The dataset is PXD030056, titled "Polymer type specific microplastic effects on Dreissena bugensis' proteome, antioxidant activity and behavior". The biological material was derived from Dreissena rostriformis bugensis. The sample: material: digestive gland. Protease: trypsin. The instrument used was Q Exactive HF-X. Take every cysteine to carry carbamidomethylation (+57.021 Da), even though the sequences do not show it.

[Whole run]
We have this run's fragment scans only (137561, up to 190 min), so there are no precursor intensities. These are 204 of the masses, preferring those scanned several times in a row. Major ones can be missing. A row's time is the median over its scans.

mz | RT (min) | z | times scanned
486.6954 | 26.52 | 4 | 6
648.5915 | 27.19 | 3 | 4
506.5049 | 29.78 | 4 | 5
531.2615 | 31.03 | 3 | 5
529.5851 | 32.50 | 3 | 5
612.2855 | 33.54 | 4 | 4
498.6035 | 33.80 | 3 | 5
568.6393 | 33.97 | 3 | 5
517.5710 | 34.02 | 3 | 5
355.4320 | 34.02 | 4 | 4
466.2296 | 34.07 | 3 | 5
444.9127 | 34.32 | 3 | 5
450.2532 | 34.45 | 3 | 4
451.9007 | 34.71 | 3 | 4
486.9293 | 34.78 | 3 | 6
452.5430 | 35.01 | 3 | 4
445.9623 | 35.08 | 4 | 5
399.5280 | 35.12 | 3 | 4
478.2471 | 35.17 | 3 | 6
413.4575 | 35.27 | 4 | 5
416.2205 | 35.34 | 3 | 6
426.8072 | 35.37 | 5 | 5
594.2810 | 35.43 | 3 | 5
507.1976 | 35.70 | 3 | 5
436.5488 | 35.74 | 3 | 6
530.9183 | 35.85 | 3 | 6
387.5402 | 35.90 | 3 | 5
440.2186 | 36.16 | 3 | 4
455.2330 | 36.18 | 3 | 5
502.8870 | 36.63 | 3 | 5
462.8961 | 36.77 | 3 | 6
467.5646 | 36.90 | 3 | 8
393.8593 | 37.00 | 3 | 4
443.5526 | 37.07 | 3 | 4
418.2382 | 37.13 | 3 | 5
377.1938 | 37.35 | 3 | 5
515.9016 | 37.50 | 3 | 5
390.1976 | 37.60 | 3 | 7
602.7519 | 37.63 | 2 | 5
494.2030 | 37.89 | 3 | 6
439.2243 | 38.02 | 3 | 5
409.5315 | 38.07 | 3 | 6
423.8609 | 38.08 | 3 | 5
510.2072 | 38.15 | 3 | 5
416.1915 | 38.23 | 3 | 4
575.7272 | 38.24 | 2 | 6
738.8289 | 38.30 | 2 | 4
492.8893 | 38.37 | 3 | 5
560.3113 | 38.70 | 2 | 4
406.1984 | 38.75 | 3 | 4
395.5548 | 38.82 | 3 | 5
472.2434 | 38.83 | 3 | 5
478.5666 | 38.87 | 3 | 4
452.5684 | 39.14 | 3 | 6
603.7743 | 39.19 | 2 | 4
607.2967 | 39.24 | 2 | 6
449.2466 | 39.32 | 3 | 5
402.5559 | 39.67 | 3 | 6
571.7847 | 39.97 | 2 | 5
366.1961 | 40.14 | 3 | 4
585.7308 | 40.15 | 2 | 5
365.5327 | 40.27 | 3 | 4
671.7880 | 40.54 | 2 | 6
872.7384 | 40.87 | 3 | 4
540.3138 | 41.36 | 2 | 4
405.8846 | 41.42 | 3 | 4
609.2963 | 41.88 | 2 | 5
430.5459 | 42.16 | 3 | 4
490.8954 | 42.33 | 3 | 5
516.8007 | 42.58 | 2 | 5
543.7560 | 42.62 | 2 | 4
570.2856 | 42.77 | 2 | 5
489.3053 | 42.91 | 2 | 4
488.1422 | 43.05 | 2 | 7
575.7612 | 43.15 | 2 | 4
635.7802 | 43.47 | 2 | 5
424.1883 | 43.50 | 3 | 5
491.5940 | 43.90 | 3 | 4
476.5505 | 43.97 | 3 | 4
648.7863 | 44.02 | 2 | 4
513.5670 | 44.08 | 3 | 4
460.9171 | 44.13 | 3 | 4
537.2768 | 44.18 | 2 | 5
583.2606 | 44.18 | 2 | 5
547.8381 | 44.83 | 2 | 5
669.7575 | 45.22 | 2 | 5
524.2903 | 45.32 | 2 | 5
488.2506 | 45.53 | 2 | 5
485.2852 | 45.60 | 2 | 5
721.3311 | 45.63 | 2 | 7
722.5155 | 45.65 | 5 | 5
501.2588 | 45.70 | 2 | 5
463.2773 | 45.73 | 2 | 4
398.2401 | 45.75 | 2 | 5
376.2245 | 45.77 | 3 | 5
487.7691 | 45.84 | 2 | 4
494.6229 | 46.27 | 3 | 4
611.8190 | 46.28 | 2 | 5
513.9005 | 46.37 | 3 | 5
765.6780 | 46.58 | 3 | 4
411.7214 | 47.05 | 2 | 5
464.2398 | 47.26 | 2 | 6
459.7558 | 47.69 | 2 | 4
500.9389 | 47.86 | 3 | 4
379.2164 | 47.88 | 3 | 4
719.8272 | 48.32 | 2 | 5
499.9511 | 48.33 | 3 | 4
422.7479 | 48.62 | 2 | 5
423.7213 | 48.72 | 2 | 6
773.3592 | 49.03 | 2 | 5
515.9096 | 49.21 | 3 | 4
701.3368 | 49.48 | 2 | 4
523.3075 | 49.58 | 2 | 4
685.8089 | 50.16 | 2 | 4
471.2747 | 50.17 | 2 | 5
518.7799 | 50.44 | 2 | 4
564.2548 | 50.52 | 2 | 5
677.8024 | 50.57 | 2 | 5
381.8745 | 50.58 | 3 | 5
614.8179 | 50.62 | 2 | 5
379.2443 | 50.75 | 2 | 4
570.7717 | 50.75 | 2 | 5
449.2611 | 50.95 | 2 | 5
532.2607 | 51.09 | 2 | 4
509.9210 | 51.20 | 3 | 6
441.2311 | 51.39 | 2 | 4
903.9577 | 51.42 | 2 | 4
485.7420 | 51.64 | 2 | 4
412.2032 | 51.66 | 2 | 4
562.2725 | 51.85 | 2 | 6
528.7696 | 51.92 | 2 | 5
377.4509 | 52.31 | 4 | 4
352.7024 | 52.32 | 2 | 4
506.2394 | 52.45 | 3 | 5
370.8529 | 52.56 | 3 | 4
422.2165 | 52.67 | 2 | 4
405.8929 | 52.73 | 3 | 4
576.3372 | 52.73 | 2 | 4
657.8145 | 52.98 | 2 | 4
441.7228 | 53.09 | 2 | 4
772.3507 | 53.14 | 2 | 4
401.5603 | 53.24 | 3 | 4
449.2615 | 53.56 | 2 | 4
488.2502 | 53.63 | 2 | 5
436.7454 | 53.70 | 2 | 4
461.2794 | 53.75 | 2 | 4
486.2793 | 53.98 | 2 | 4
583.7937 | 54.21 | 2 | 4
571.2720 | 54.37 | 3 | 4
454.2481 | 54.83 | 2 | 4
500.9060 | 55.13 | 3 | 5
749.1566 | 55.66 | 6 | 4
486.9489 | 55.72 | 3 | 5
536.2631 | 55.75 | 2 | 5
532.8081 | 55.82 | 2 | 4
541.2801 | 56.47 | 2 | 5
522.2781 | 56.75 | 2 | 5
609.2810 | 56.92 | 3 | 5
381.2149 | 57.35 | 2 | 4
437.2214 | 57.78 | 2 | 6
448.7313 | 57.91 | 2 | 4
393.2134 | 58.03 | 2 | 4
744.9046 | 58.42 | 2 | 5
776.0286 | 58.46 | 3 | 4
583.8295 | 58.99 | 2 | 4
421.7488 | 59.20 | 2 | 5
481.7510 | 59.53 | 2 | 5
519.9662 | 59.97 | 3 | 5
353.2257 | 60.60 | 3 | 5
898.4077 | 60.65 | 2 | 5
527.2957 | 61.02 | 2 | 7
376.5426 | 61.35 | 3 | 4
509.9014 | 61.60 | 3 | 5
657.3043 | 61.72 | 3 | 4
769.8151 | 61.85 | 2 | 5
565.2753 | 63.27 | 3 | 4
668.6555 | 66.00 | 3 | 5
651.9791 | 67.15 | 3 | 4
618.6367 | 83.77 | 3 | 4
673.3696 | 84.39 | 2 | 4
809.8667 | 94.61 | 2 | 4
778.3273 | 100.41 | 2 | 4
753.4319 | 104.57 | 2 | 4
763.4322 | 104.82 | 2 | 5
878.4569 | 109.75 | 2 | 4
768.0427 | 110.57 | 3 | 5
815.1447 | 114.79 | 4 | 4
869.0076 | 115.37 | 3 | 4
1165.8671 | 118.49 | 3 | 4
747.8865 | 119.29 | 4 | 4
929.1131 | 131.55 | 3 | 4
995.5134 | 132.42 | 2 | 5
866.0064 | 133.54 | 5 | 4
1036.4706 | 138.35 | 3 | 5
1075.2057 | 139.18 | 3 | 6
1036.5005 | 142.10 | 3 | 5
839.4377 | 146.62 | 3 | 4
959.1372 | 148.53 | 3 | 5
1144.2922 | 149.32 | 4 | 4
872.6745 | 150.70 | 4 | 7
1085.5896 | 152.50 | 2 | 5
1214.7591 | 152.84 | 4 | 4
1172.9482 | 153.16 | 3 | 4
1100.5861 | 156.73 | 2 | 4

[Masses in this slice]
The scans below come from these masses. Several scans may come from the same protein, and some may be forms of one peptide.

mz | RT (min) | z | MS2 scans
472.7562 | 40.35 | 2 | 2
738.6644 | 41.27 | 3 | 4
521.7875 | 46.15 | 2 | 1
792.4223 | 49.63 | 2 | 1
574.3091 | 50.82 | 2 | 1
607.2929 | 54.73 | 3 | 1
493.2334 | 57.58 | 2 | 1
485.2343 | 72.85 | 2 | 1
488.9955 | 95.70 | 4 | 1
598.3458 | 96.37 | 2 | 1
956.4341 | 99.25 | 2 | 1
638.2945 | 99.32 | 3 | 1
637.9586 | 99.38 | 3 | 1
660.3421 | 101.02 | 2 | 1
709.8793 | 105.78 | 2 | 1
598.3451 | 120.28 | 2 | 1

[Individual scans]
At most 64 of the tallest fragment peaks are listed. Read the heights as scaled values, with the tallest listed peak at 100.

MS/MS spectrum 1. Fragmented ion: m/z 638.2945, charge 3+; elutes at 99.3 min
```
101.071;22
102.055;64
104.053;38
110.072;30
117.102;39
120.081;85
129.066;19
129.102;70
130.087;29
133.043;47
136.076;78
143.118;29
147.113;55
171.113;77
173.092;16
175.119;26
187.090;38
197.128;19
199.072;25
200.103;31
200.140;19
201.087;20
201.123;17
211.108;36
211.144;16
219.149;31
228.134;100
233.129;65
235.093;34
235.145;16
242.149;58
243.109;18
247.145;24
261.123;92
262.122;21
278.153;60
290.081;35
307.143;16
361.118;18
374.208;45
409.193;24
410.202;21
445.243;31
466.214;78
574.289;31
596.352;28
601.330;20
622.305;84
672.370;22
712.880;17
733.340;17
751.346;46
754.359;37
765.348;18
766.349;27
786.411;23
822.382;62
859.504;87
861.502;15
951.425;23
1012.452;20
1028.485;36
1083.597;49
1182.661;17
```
Annotated peaks: 101.07 immonium Q, 102.06 immonium E, 104.05 immonium M, 129.10 y1-H2O, 130.09 y1-NH3, 133.04 immonium C(cam), 136.08 immonium Y, 147.11 y1, 200.14 a2, 211.11 b2-NH3, 228.13 b2, 261.12 y2-NH3, 278.15 y2, 361.12 internal AEC, 374.21 internal PYL, 409.19 y3, 445.24 internal PYLA, 466.21 y4, 574.29 internal PYLAE, 601.33 b5, 622.31 y6, 672.37 b6, 733.34 y7-H2O, 751.35 y7, 822.38 y8, 951.43 y9
Top candidate: VQPYLAECEAEGVGMMK isolated at M+1
Confidence: 99%
From: Glutathione transferase (DPMN_008359, A0A9D4MYM2, Dreissena polymorpha)

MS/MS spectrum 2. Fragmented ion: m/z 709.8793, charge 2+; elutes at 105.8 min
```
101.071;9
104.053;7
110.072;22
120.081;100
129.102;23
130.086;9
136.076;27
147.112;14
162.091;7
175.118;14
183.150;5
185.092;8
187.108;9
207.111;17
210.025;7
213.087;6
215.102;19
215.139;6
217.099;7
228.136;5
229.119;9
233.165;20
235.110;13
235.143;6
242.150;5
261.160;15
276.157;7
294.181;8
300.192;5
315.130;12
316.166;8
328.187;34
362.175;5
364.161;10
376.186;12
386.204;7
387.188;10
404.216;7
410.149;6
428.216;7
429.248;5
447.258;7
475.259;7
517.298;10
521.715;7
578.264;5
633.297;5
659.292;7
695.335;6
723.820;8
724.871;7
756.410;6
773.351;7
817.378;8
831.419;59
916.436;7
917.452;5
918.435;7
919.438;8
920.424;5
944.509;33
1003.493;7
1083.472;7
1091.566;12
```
Annotated peaks: 101.07 immonium Q, 120.08 immonium F, 129.10 y1-H2O, 130.09 y1-NH3, 147.11 y1, 187.11 a2, 215.10 b2, 229.12 internal DL, 233.17 internal LF-CO, 242.15 internal QL, 261.16 internal LF, 276.16 y2, 300.19 a3, 315.13 internal GEQ, 328.19 b3, 376.19 internal DLF, 386.20 y3-H2O, 387.19 y3-NH3, 404.22 y3, 428.22 internal LGEQ, 447.26 a4, 475.26 b4, 517.30 y4, 831.42 y7, 944.51 y8, 1091.57 y9
Top candidate: VDLFLGEQLQEK
Confidence: 99%
From: Glutathione transferase (DPMN_008359, A0A9D4MYM2, Dreissena polymorpha)

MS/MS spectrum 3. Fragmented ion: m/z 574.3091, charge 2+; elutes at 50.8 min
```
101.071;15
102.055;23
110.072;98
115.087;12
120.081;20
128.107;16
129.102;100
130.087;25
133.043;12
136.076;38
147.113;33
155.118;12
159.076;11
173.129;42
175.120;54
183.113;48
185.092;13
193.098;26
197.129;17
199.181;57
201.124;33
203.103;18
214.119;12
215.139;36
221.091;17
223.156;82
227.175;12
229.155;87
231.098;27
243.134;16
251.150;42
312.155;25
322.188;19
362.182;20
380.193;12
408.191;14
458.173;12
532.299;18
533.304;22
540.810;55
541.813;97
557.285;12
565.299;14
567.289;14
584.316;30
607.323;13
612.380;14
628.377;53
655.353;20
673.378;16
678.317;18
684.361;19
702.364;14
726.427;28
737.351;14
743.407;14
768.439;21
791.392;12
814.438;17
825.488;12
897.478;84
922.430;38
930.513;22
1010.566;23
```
Annotated peaks: 102.06 immonium E, 110.07 immonium H, 175.12 y1, 223.16 a2, 251.15 b2, 362.18 b3-H2O, 380.19 b3, 567.29 y5-NH3, 584.32 y5, 655.35 y6, 768.44 y7, 897.48 y8, 1010.57 y9
Top candidate: HIELAPPNTR
Confidence: 85%
From: PH domain-containing protein (DPMN_066641, A0A9D3YVV5, Dreissena polymorpha)

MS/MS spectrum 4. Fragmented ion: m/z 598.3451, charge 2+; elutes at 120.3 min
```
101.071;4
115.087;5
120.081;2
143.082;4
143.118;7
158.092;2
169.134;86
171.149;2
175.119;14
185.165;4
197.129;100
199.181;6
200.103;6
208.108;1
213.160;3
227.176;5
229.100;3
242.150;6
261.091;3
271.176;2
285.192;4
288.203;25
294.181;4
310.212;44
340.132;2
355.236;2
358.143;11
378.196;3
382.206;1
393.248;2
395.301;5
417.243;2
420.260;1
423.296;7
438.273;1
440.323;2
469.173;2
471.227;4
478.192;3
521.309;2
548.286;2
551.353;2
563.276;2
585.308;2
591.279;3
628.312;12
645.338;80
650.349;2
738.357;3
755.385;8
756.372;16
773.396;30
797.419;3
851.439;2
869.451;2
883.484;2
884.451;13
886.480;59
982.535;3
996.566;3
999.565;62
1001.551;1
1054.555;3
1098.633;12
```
Annotated peaks: 101.07 immonium Q, 169.13 a2, 197.13 b2, 199.18 internal LL-CO, 227.18 internal LL, 242.15 internal LQ, 310.21 b3, 355.24 internal LLQ, 378.20 y6-H2O²⁺, 395.30 a4, 423.30 b4, 551.35 b5, 628.31 y5-NH3, 645.34 y5, 755.39 y6-H2O, 756.37 y6-NH3, 773.40 y6, 869.45 y7-NH3, 886.48 y7, 982.54 y8-NH3, 999.57 y8
Top candidate: VPLLQHTLM[Oxidation]K
Confidence: 55%
From: Uncharacterized protein (DPMN_134329, A0A9D4FVD8, Dreissena polymorpha), if the peptide is right

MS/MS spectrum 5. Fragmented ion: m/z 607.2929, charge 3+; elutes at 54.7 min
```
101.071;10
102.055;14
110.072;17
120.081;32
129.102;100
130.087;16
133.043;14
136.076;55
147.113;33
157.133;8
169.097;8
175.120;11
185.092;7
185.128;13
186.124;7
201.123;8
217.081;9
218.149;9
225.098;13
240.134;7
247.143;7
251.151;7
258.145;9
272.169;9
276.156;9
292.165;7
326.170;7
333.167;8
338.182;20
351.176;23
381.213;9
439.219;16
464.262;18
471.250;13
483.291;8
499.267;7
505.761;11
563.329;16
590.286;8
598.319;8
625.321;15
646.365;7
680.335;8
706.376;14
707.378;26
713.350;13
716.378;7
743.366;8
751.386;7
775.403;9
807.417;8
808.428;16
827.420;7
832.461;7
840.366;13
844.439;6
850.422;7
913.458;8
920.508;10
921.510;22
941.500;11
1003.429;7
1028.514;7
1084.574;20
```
Annotated peaks: 101.07 immonium Q, 102.06 immonium E, 110.07 immonium H, 129.10 y1-H2O, 130.09 y1-NH3, 133.04 immonium C(cam), 136.08 immonium Y, 147.11 y1, 186.12 a2, 258.15 y2-H2O, 276.16 y2, 333.17 b3-H2O, 351.18 b3, 439.22 y3, 464.26 b4, 563.33 b5, 625.32 y5, 646.37 b6-H2O, 775.40 b7-H2O
Top candidate: NVHIVTECNQSVYEK
Confidence: 99%
From: Inosine/uridine-preferring nucleoside hydrolase domain-containing protein (DPMN_149837, A0A9D4FC40, Dreissena polymorpha)

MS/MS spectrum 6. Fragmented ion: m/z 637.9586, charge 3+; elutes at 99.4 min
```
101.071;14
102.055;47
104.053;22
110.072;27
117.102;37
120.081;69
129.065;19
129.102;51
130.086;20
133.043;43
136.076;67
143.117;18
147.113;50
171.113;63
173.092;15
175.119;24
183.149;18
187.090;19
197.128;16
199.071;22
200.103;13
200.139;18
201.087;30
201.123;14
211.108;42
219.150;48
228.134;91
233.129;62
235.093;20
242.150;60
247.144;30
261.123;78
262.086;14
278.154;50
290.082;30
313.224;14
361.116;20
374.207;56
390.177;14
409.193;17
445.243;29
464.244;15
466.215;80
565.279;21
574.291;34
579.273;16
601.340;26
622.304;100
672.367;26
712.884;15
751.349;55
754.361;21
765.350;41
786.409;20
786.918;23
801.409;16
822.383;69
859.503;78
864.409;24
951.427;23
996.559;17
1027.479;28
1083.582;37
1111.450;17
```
Annotated peaks: 101.07 immonium Q, 102.06 immonium E, 104.05 immonium M, 129.10 y1-H2O, 130.09 y1-NH3, 133.04 immonium C(cam), 136.08 immonium Y, 147.11 y1, 173.09 internal AE-CO, 200.14 a2, 201.09 internal AE, 211.11 b2-NH3, 228.13 b2, 261.12 y2-NH3, 262.09 internal EC-CO, 278.15 y2, 290.08 internal EC, 361.12 internal AEC, 374.21 internal PYL, 409.19 y3, 445.24 internal PYLA, 466.22 y4, 565.28 y5, 601.34 b5, 622.30 y6, 672.37 b6, 751.35 y7, 801.41 b7, 822.38 y8, 951.43 y9, 1111.45 y10
Top candidate: VQPYLAECEAEGVGMMK
Confidence: 99%
From: Glutathione transferase (DPMN_008359, A0A9D4MYM2, Dreissena polymorpha)

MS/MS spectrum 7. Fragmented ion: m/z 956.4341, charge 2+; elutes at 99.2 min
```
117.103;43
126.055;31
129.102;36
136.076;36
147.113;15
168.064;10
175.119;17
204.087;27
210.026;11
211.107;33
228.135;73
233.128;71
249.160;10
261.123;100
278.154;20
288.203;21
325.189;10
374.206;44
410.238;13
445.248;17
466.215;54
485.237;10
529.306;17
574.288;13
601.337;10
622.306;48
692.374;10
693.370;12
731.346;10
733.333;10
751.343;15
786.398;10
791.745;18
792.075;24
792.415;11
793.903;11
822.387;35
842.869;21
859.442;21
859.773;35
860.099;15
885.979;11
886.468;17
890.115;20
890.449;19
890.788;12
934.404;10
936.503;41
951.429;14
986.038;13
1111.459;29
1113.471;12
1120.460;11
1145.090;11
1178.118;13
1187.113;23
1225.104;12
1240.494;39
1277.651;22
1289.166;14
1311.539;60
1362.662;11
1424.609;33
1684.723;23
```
Same neutral mass as scan 6, at another charge and at about the same time. Recurring here: that scan's y1, y2, y4, y6, y7, y8, y9 and y10.
Annotated peaks: 129.10 y1-H2O, 136.08 immonium Y, 147.11 y1, 211.11 b2-NH3, 228.14 b2, 261.12 y2-NH3, 278.15 y2, 325.19 b3, 374.21 internal PYL, 445.25 internal PYLA, 466.22 y4, 574.29 internal PYLAE, 601.34 b5, 622.31 y6, 733.33 y7-H2O, 751.34 y7, 822.39 y8, 842.87 y15²⁺, 934.40 y9-NH3, 951.43 y9, 1111.46 y10, 1240.49 y11, 1311.54 y12, 1424.61 y13, 1684.72 y15
Top candidate: VQPYLAECEAEGVGMMK
Confidence: 99%
From: Glutathione transferase (DPMN_008359, A0A9D4MYM2, Dreissena polymorpha)

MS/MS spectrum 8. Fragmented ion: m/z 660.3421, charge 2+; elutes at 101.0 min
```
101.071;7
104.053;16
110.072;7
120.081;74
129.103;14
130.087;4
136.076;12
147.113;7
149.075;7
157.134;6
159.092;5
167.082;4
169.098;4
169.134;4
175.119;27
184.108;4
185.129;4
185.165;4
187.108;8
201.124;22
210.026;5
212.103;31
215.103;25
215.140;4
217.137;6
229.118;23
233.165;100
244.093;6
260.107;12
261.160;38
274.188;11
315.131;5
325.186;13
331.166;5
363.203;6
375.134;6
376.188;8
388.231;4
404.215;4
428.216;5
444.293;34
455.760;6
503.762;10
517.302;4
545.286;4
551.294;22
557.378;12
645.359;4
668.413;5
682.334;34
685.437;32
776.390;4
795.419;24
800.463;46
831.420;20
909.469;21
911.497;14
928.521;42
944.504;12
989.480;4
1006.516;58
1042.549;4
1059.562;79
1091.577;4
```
Relative to scan 2, the neutral mass is about 99.07 Da lighter. The peaks in common include scan 2's y1, y3, y4, y7, y8 and y9. Shifted by that mass: that scan's b3 to 229.12 (b2 here), b4 to 376.19 (b3 here).
Annotated peaks: 101.07 immonium Q, 120.08 immonium F, 129.10 y1-H2O, 130.09 y1-NH3, 147.11 y1, 201.12 a2, 229.12 b2, 376.19 b3, 404.22 y3, 517.30 y4, 645.36 y5, 831.42 y7, 944.50 y8, 1091.58 y9
Top candidate: DLFLGEQLQEK
Confidence: 90%
From: Glutathione transferase (DPMN_008359, A0A9D4MYM2, Dreissena polymorpha)

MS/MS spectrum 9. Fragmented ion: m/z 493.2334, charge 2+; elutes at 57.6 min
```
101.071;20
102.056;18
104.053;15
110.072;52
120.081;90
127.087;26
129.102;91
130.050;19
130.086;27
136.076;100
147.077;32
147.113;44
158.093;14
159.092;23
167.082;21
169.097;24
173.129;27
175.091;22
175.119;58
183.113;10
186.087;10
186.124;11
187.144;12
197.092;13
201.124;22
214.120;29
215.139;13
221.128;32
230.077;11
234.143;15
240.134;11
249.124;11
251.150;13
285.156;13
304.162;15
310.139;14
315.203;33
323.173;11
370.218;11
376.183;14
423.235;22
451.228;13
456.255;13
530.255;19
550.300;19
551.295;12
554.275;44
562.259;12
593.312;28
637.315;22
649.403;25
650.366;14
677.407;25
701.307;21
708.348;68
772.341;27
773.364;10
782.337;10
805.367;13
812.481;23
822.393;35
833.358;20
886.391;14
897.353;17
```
Annotated peaks: 104.05 immonium M, 120.08 immonium F, 158.09 y1-NH3, 175.12 y1, 186.12 a2, 197.09 b2-NH3, 214.12 b2, 285.16 b3, 423.24 y3, 554.28 y4, 637.32 y5-CH4SO, 701.31 y5, 708.35 y6-CH4SO, 772.34 y6, 822.39 y7-CH4SO, 886.39 y7
Top candidate: VNAM[Oxidation]MTFR
Confidence: 98%
From: Glutathione transferase (DPMN_008359, A0A9D4MYM2, Dreissena polymorpha)

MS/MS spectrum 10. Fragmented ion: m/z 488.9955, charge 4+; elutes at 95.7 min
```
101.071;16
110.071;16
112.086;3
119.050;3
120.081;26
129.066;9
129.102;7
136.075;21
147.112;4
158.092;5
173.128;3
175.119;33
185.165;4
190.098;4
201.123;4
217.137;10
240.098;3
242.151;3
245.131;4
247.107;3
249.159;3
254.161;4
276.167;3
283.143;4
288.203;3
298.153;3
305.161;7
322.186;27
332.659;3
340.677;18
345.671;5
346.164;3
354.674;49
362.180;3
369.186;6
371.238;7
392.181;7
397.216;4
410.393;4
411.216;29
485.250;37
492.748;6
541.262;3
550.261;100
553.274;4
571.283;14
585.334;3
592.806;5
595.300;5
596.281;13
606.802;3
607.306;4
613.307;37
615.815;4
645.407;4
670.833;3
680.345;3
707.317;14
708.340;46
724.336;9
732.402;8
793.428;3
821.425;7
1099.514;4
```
Annotated peaks: none made
Top candidate: no reliable match

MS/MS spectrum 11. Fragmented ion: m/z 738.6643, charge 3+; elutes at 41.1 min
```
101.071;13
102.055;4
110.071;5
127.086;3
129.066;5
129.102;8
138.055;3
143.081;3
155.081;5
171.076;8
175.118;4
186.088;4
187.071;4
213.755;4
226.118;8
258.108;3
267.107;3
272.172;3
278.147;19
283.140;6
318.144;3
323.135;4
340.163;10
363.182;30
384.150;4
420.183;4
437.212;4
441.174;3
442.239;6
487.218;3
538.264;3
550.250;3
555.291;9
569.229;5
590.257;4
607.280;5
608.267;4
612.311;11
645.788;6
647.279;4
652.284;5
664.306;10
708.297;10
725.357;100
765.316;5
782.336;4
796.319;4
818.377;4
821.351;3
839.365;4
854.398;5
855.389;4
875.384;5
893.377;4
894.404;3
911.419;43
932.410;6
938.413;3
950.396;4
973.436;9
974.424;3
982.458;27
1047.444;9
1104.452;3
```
Annotated peaks: none made
Top candidate: unknown

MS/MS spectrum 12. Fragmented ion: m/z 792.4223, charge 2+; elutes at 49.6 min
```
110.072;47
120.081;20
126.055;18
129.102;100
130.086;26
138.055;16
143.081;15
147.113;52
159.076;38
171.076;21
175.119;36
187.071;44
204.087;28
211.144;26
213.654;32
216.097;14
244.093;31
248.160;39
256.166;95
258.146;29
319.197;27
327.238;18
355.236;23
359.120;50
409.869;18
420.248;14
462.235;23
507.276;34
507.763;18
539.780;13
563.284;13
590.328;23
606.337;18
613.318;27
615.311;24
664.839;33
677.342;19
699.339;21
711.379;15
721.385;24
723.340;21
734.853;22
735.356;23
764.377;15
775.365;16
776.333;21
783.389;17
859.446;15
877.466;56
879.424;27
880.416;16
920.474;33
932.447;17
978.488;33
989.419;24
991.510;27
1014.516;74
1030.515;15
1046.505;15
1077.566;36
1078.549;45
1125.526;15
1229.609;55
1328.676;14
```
Annotated peaks: 110.07 immonium H, 129.10 y1-H2O, 130.09 y1-NH3, 143.08 b2, 147.11 y1, 216.10 internal SQ, 248.16 y2, 256.17 b3, 319.20 y3, 327.24 a4, 355.24 b4, 420.25 y4, 507.28 y5, 507.76 y10²⁺, 563.28 y11-NH3²⁺, 606.34 y6, 615.31 y12²⁺, 664.84 y13²⁺, 721.39 y14²⁺, 859.45 y9-H2O, 877.47 y9, 879.42 b9, 978.49 b10, 1014.52 y10, 1077.57 b11, 1229.61 y12, 1328.68 y13
Top candidate: AALVSQHGDVVSTATK
Confidence: 99%
From: Carbohydrate kinase FGGY N-terminal domain-containing protein (DPMN_083775, A0A9D3Y9E6, Dreissena polymorpha)

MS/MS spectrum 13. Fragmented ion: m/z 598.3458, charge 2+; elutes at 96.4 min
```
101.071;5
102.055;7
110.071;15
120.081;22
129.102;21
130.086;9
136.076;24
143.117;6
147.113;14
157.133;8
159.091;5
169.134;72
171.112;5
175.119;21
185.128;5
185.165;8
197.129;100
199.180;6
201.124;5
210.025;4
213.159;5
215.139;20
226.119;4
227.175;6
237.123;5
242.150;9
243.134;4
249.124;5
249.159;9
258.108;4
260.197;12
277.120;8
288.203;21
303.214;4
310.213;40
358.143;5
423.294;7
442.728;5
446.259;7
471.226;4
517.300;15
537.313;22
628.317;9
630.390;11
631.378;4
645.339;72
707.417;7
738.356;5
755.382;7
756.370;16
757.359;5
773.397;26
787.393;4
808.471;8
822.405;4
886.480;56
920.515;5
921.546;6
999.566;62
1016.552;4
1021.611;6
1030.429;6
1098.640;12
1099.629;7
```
Annotated peaks: 101.07 immonium Q, 110.07 immonium H, 129.10 y1-H2O, 130.09 y1-NH3, 147.11 y1, 169.13 a2, 197.13 b2, 199.18 internal LL-CO, 215.14 internal TL, 227.18 internal LL, 242.15 internal LQ, 277.12 y2-NH3, 310.21 b3, 423.29 b4, 628.32 y5-NH3, 645.34 y5, 755.38 y6-H2O, 756.37 y6-NH3, 773.40 y6, 886.48 y7, 999.57 y8
Top candidate: VPLLQHTLM[Oxidation]K
Confidence: 80%
From: Uncharacterized protein (DPMN_134329, A0A9D4FVD8, Dreissena polymorpha), if the peptide is right

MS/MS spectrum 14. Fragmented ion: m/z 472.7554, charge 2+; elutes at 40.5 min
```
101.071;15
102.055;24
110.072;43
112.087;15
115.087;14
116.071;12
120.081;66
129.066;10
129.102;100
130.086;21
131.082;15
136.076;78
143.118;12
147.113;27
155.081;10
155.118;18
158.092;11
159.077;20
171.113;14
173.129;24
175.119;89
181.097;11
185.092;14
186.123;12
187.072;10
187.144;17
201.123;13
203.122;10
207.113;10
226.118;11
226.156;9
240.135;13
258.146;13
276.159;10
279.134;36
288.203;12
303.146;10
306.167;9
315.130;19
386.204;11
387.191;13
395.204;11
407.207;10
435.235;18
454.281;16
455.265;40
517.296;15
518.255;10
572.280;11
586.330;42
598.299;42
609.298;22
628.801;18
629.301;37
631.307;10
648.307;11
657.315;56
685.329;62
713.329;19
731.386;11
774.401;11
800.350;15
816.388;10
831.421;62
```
Against scan 8, this peptide measures about 375.17 Da lighter. Shared peaks include that scan's y1, y4 and y7.
Annotated peaks: 101.07 immonium Q, 102.06 immonium E, 129.10 y1-H2O, 130.09 y1-NH3, 143.12 a2, 147.11 y1, 171.11 b2, 258.15 y2-H2O, 276.16 y2, 386.20 y3-H2O, 387.19 y3-NH3, 407.21 y7-H2O²⁺, 517.30 y4, 774.40 y6, 831.42 y7
Top candidate: LGEQLQEK
Confidence: 80%
From: Glutathione transferase (DPMN_008359, A0A9D4MYM2, Dreissena polymorpha), if the peptide is right

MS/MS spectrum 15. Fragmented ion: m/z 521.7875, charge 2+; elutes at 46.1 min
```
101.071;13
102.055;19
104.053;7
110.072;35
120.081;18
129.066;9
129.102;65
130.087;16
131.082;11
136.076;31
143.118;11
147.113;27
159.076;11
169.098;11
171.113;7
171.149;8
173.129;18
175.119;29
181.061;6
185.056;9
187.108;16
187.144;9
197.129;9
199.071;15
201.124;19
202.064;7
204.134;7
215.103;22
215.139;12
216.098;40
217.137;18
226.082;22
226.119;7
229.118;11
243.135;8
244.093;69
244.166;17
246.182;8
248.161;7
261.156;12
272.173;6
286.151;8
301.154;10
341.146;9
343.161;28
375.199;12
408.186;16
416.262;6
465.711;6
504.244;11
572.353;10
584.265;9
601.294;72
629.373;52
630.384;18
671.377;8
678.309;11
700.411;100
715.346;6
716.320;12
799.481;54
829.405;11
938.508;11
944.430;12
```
Annotated peaks: 101.07 immonium Q, 102.06 immonium E, 175.12 y1, 216.10 a2, 226.08 b2-H2O, 244.09 b2, 286.15 y2-NH3, 343.16 b3, 416.26 y3, 572.35 y5, 629.37 y6, 700.41 y7, 799.48 y8
Top candidate: NEVAGGVIQR
Confidence: 99%
From: PH domain-containing protein (DPMN_066641, A0A9D3YVV5, Dreissena polymorpha)

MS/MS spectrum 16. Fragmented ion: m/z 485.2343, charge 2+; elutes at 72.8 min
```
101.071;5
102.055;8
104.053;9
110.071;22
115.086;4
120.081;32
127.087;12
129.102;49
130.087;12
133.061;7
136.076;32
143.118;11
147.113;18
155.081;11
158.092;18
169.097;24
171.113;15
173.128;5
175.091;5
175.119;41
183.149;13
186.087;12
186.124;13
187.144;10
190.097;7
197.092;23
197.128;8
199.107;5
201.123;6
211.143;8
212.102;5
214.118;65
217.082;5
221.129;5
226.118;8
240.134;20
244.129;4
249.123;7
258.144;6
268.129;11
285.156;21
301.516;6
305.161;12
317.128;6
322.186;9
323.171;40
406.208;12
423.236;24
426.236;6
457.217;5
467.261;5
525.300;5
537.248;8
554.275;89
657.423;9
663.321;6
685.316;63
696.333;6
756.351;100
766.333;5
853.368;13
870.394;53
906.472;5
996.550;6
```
Relative to scan 9, the neutral mass is about 16.00 Da lighter. The peaks in common include scan 9's b2, b3, y1, y3 and y4. Shifted by that mass: that scan's y5 to 685.32, y6 to 756.35, y7 to 870.39.
Annotated peaks: 104.05 immonium M, 120.08 immonium F, 158.09 y1-NH3, 175.12 y1, 186.09 internal NA, 186.12 a2, 197.09 b2-NH3, 214.12 b2, 221.13 internal TF-CO, 249.12 internal TF, 268.13 b3-NH3, 285.16 b3, 305.16 y2-NH3, 317.13 internal NAM, 322.19 y2, 406.21 y3-NH3, 423.24 y3, 537.25 y4-NH3, 554.28 y4, 685.32 y5, 756.35 y6, 853.37 y7-NH3, 870.39 y7
Top candidate: VNAMMTFR
Confidence: 99%
From: Glutathione transferase (DPMN_008359, A0A9D4MYM2, Dreissena polymorpha)

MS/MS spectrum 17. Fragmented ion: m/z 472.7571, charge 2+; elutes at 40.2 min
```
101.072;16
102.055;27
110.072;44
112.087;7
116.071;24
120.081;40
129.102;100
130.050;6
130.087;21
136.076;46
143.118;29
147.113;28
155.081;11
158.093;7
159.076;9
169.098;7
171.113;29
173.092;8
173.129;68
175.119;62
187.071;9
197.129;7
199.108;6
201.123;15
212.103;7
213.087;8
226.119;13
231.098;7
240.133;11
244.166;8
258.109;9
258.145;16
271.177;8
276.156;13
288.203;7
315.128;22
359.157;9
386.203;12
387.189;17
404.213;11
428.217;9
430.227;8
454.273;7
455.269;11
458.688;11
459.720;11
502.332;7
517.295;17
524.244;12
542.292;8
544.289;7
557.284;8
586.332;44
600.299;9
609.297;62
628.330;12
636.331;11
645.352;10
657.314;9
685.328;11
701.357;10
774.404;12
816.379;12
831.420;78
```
Against scan 8, this peptide measures about 375.17 Da lighter. The peaks in common include that scan's y1, y3, y4, y5 and y7.
Annotated peaks: 101.07 immonium Q, 102.06 immonium E, 129.10 y1-H2O, 130.09 y1-NH3, 143.12 a2, 147.11 y1, 171.11 b2, 258.15 y2-H2O, 276.16 y2, 315.13 internal GEQ, 386.20 y3-H2O, 387.19 y3-NH3, 404.21 y3, 428.22 b4, 517.30 y4, 628.33 y5-NH3, 645.35 y5, 774.40 y6, 831.42 y7
Top candidate: LGEQLQEK
Confidence: 99%
From: Glutathione transferase (DPMN_008359, A0A9D4MYM2, Dreissena polymorpha)

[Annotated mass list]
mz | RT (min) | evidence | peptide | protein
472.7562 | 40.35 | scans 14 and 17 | LGEQLQEK | Glutathione transferase (A0A9D4MYM2)
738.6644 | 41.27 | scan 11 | no label | -
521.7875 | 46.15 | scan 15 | NEVAGGVIQR | PH domain-containing protein (A0A9D3YVV5)
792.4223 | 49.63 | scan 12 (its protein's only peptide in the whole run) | AALVSQHGDVVSTATK | Carbohydrate kinase FGGY N-terminal domain-containing protein (A0A9D3Y9E6) (rests on one peptide)
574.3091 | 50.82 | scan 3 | HIELAPPNTR | PH domain-containing protein (A0A9D3YVV5)
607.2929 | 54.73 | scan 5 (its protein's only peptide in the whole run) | NVHIVTECNQSVYEK | Inosine/uridine-preferring nucleoside hydrolase domain-containing protein (A0A9D4FC40) (rests on one peptide)
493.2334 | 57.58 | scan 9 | VNAM[Oxidation]MTFR | Glutathione transferase (A0A9D4MYM2)
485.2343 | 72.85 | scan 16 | VNAMMTFR | Glutathione transferase (A0A9D4MYM2)
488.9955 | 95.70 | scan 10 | no label | -
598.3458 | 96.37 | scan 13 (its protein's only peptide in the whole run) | VPLLQHTLM[Oxidation]K (uncertain) | Uncharacterized protein (A0A9D4FVD8), if the peptide is right (rests on one peptide)
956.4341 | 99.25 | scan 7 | VQPYLAECEAEGVGMMK | Glutathione transferase (A0A9D4MYM2)
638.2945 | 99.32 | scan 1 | VQPYLAECEAEGVGMMK isolated at M+1 | Glutathione transferase (A0A9D4MYM2)
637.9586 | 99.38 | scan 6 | VQPYLAECEAEGVGMMK | Glutathione transferase (A0A9D4MYM2)
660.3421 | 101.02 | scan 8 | DLFLGEQLQEK | Glutathione transferase (A0A9D4MYM2)
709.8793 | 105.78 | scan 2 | VDLFLGEQLQEK | Glutathione transferase (A0A9D4MYM2)
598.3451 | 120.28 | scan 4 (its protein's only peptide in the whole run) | VPLLQHTLM[Oxidation]K (uncertain) | Uncharacterized protein (A0A9D4FVD8), if the peptide is right (rests on one peptide)

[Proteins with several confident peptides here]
- Scans 1, 2, 6, 7, 8, 9, 16 and 17: 5 peptides of Glutathione transferase (DPMN_008359, A0A9D4MYM2, Dreissena polymorpha). These scans cover residues 34-45, 110-117 and 204-220 of its 232 residues. Scan 14 may belong here too.
- Scans 3 and 15: 2 peptides of PH domain-containing protein (DPMN_066641, A0A9D3YVV5, Dreissena polymorpha). These scans cover residues 54-73 of its 256 residues.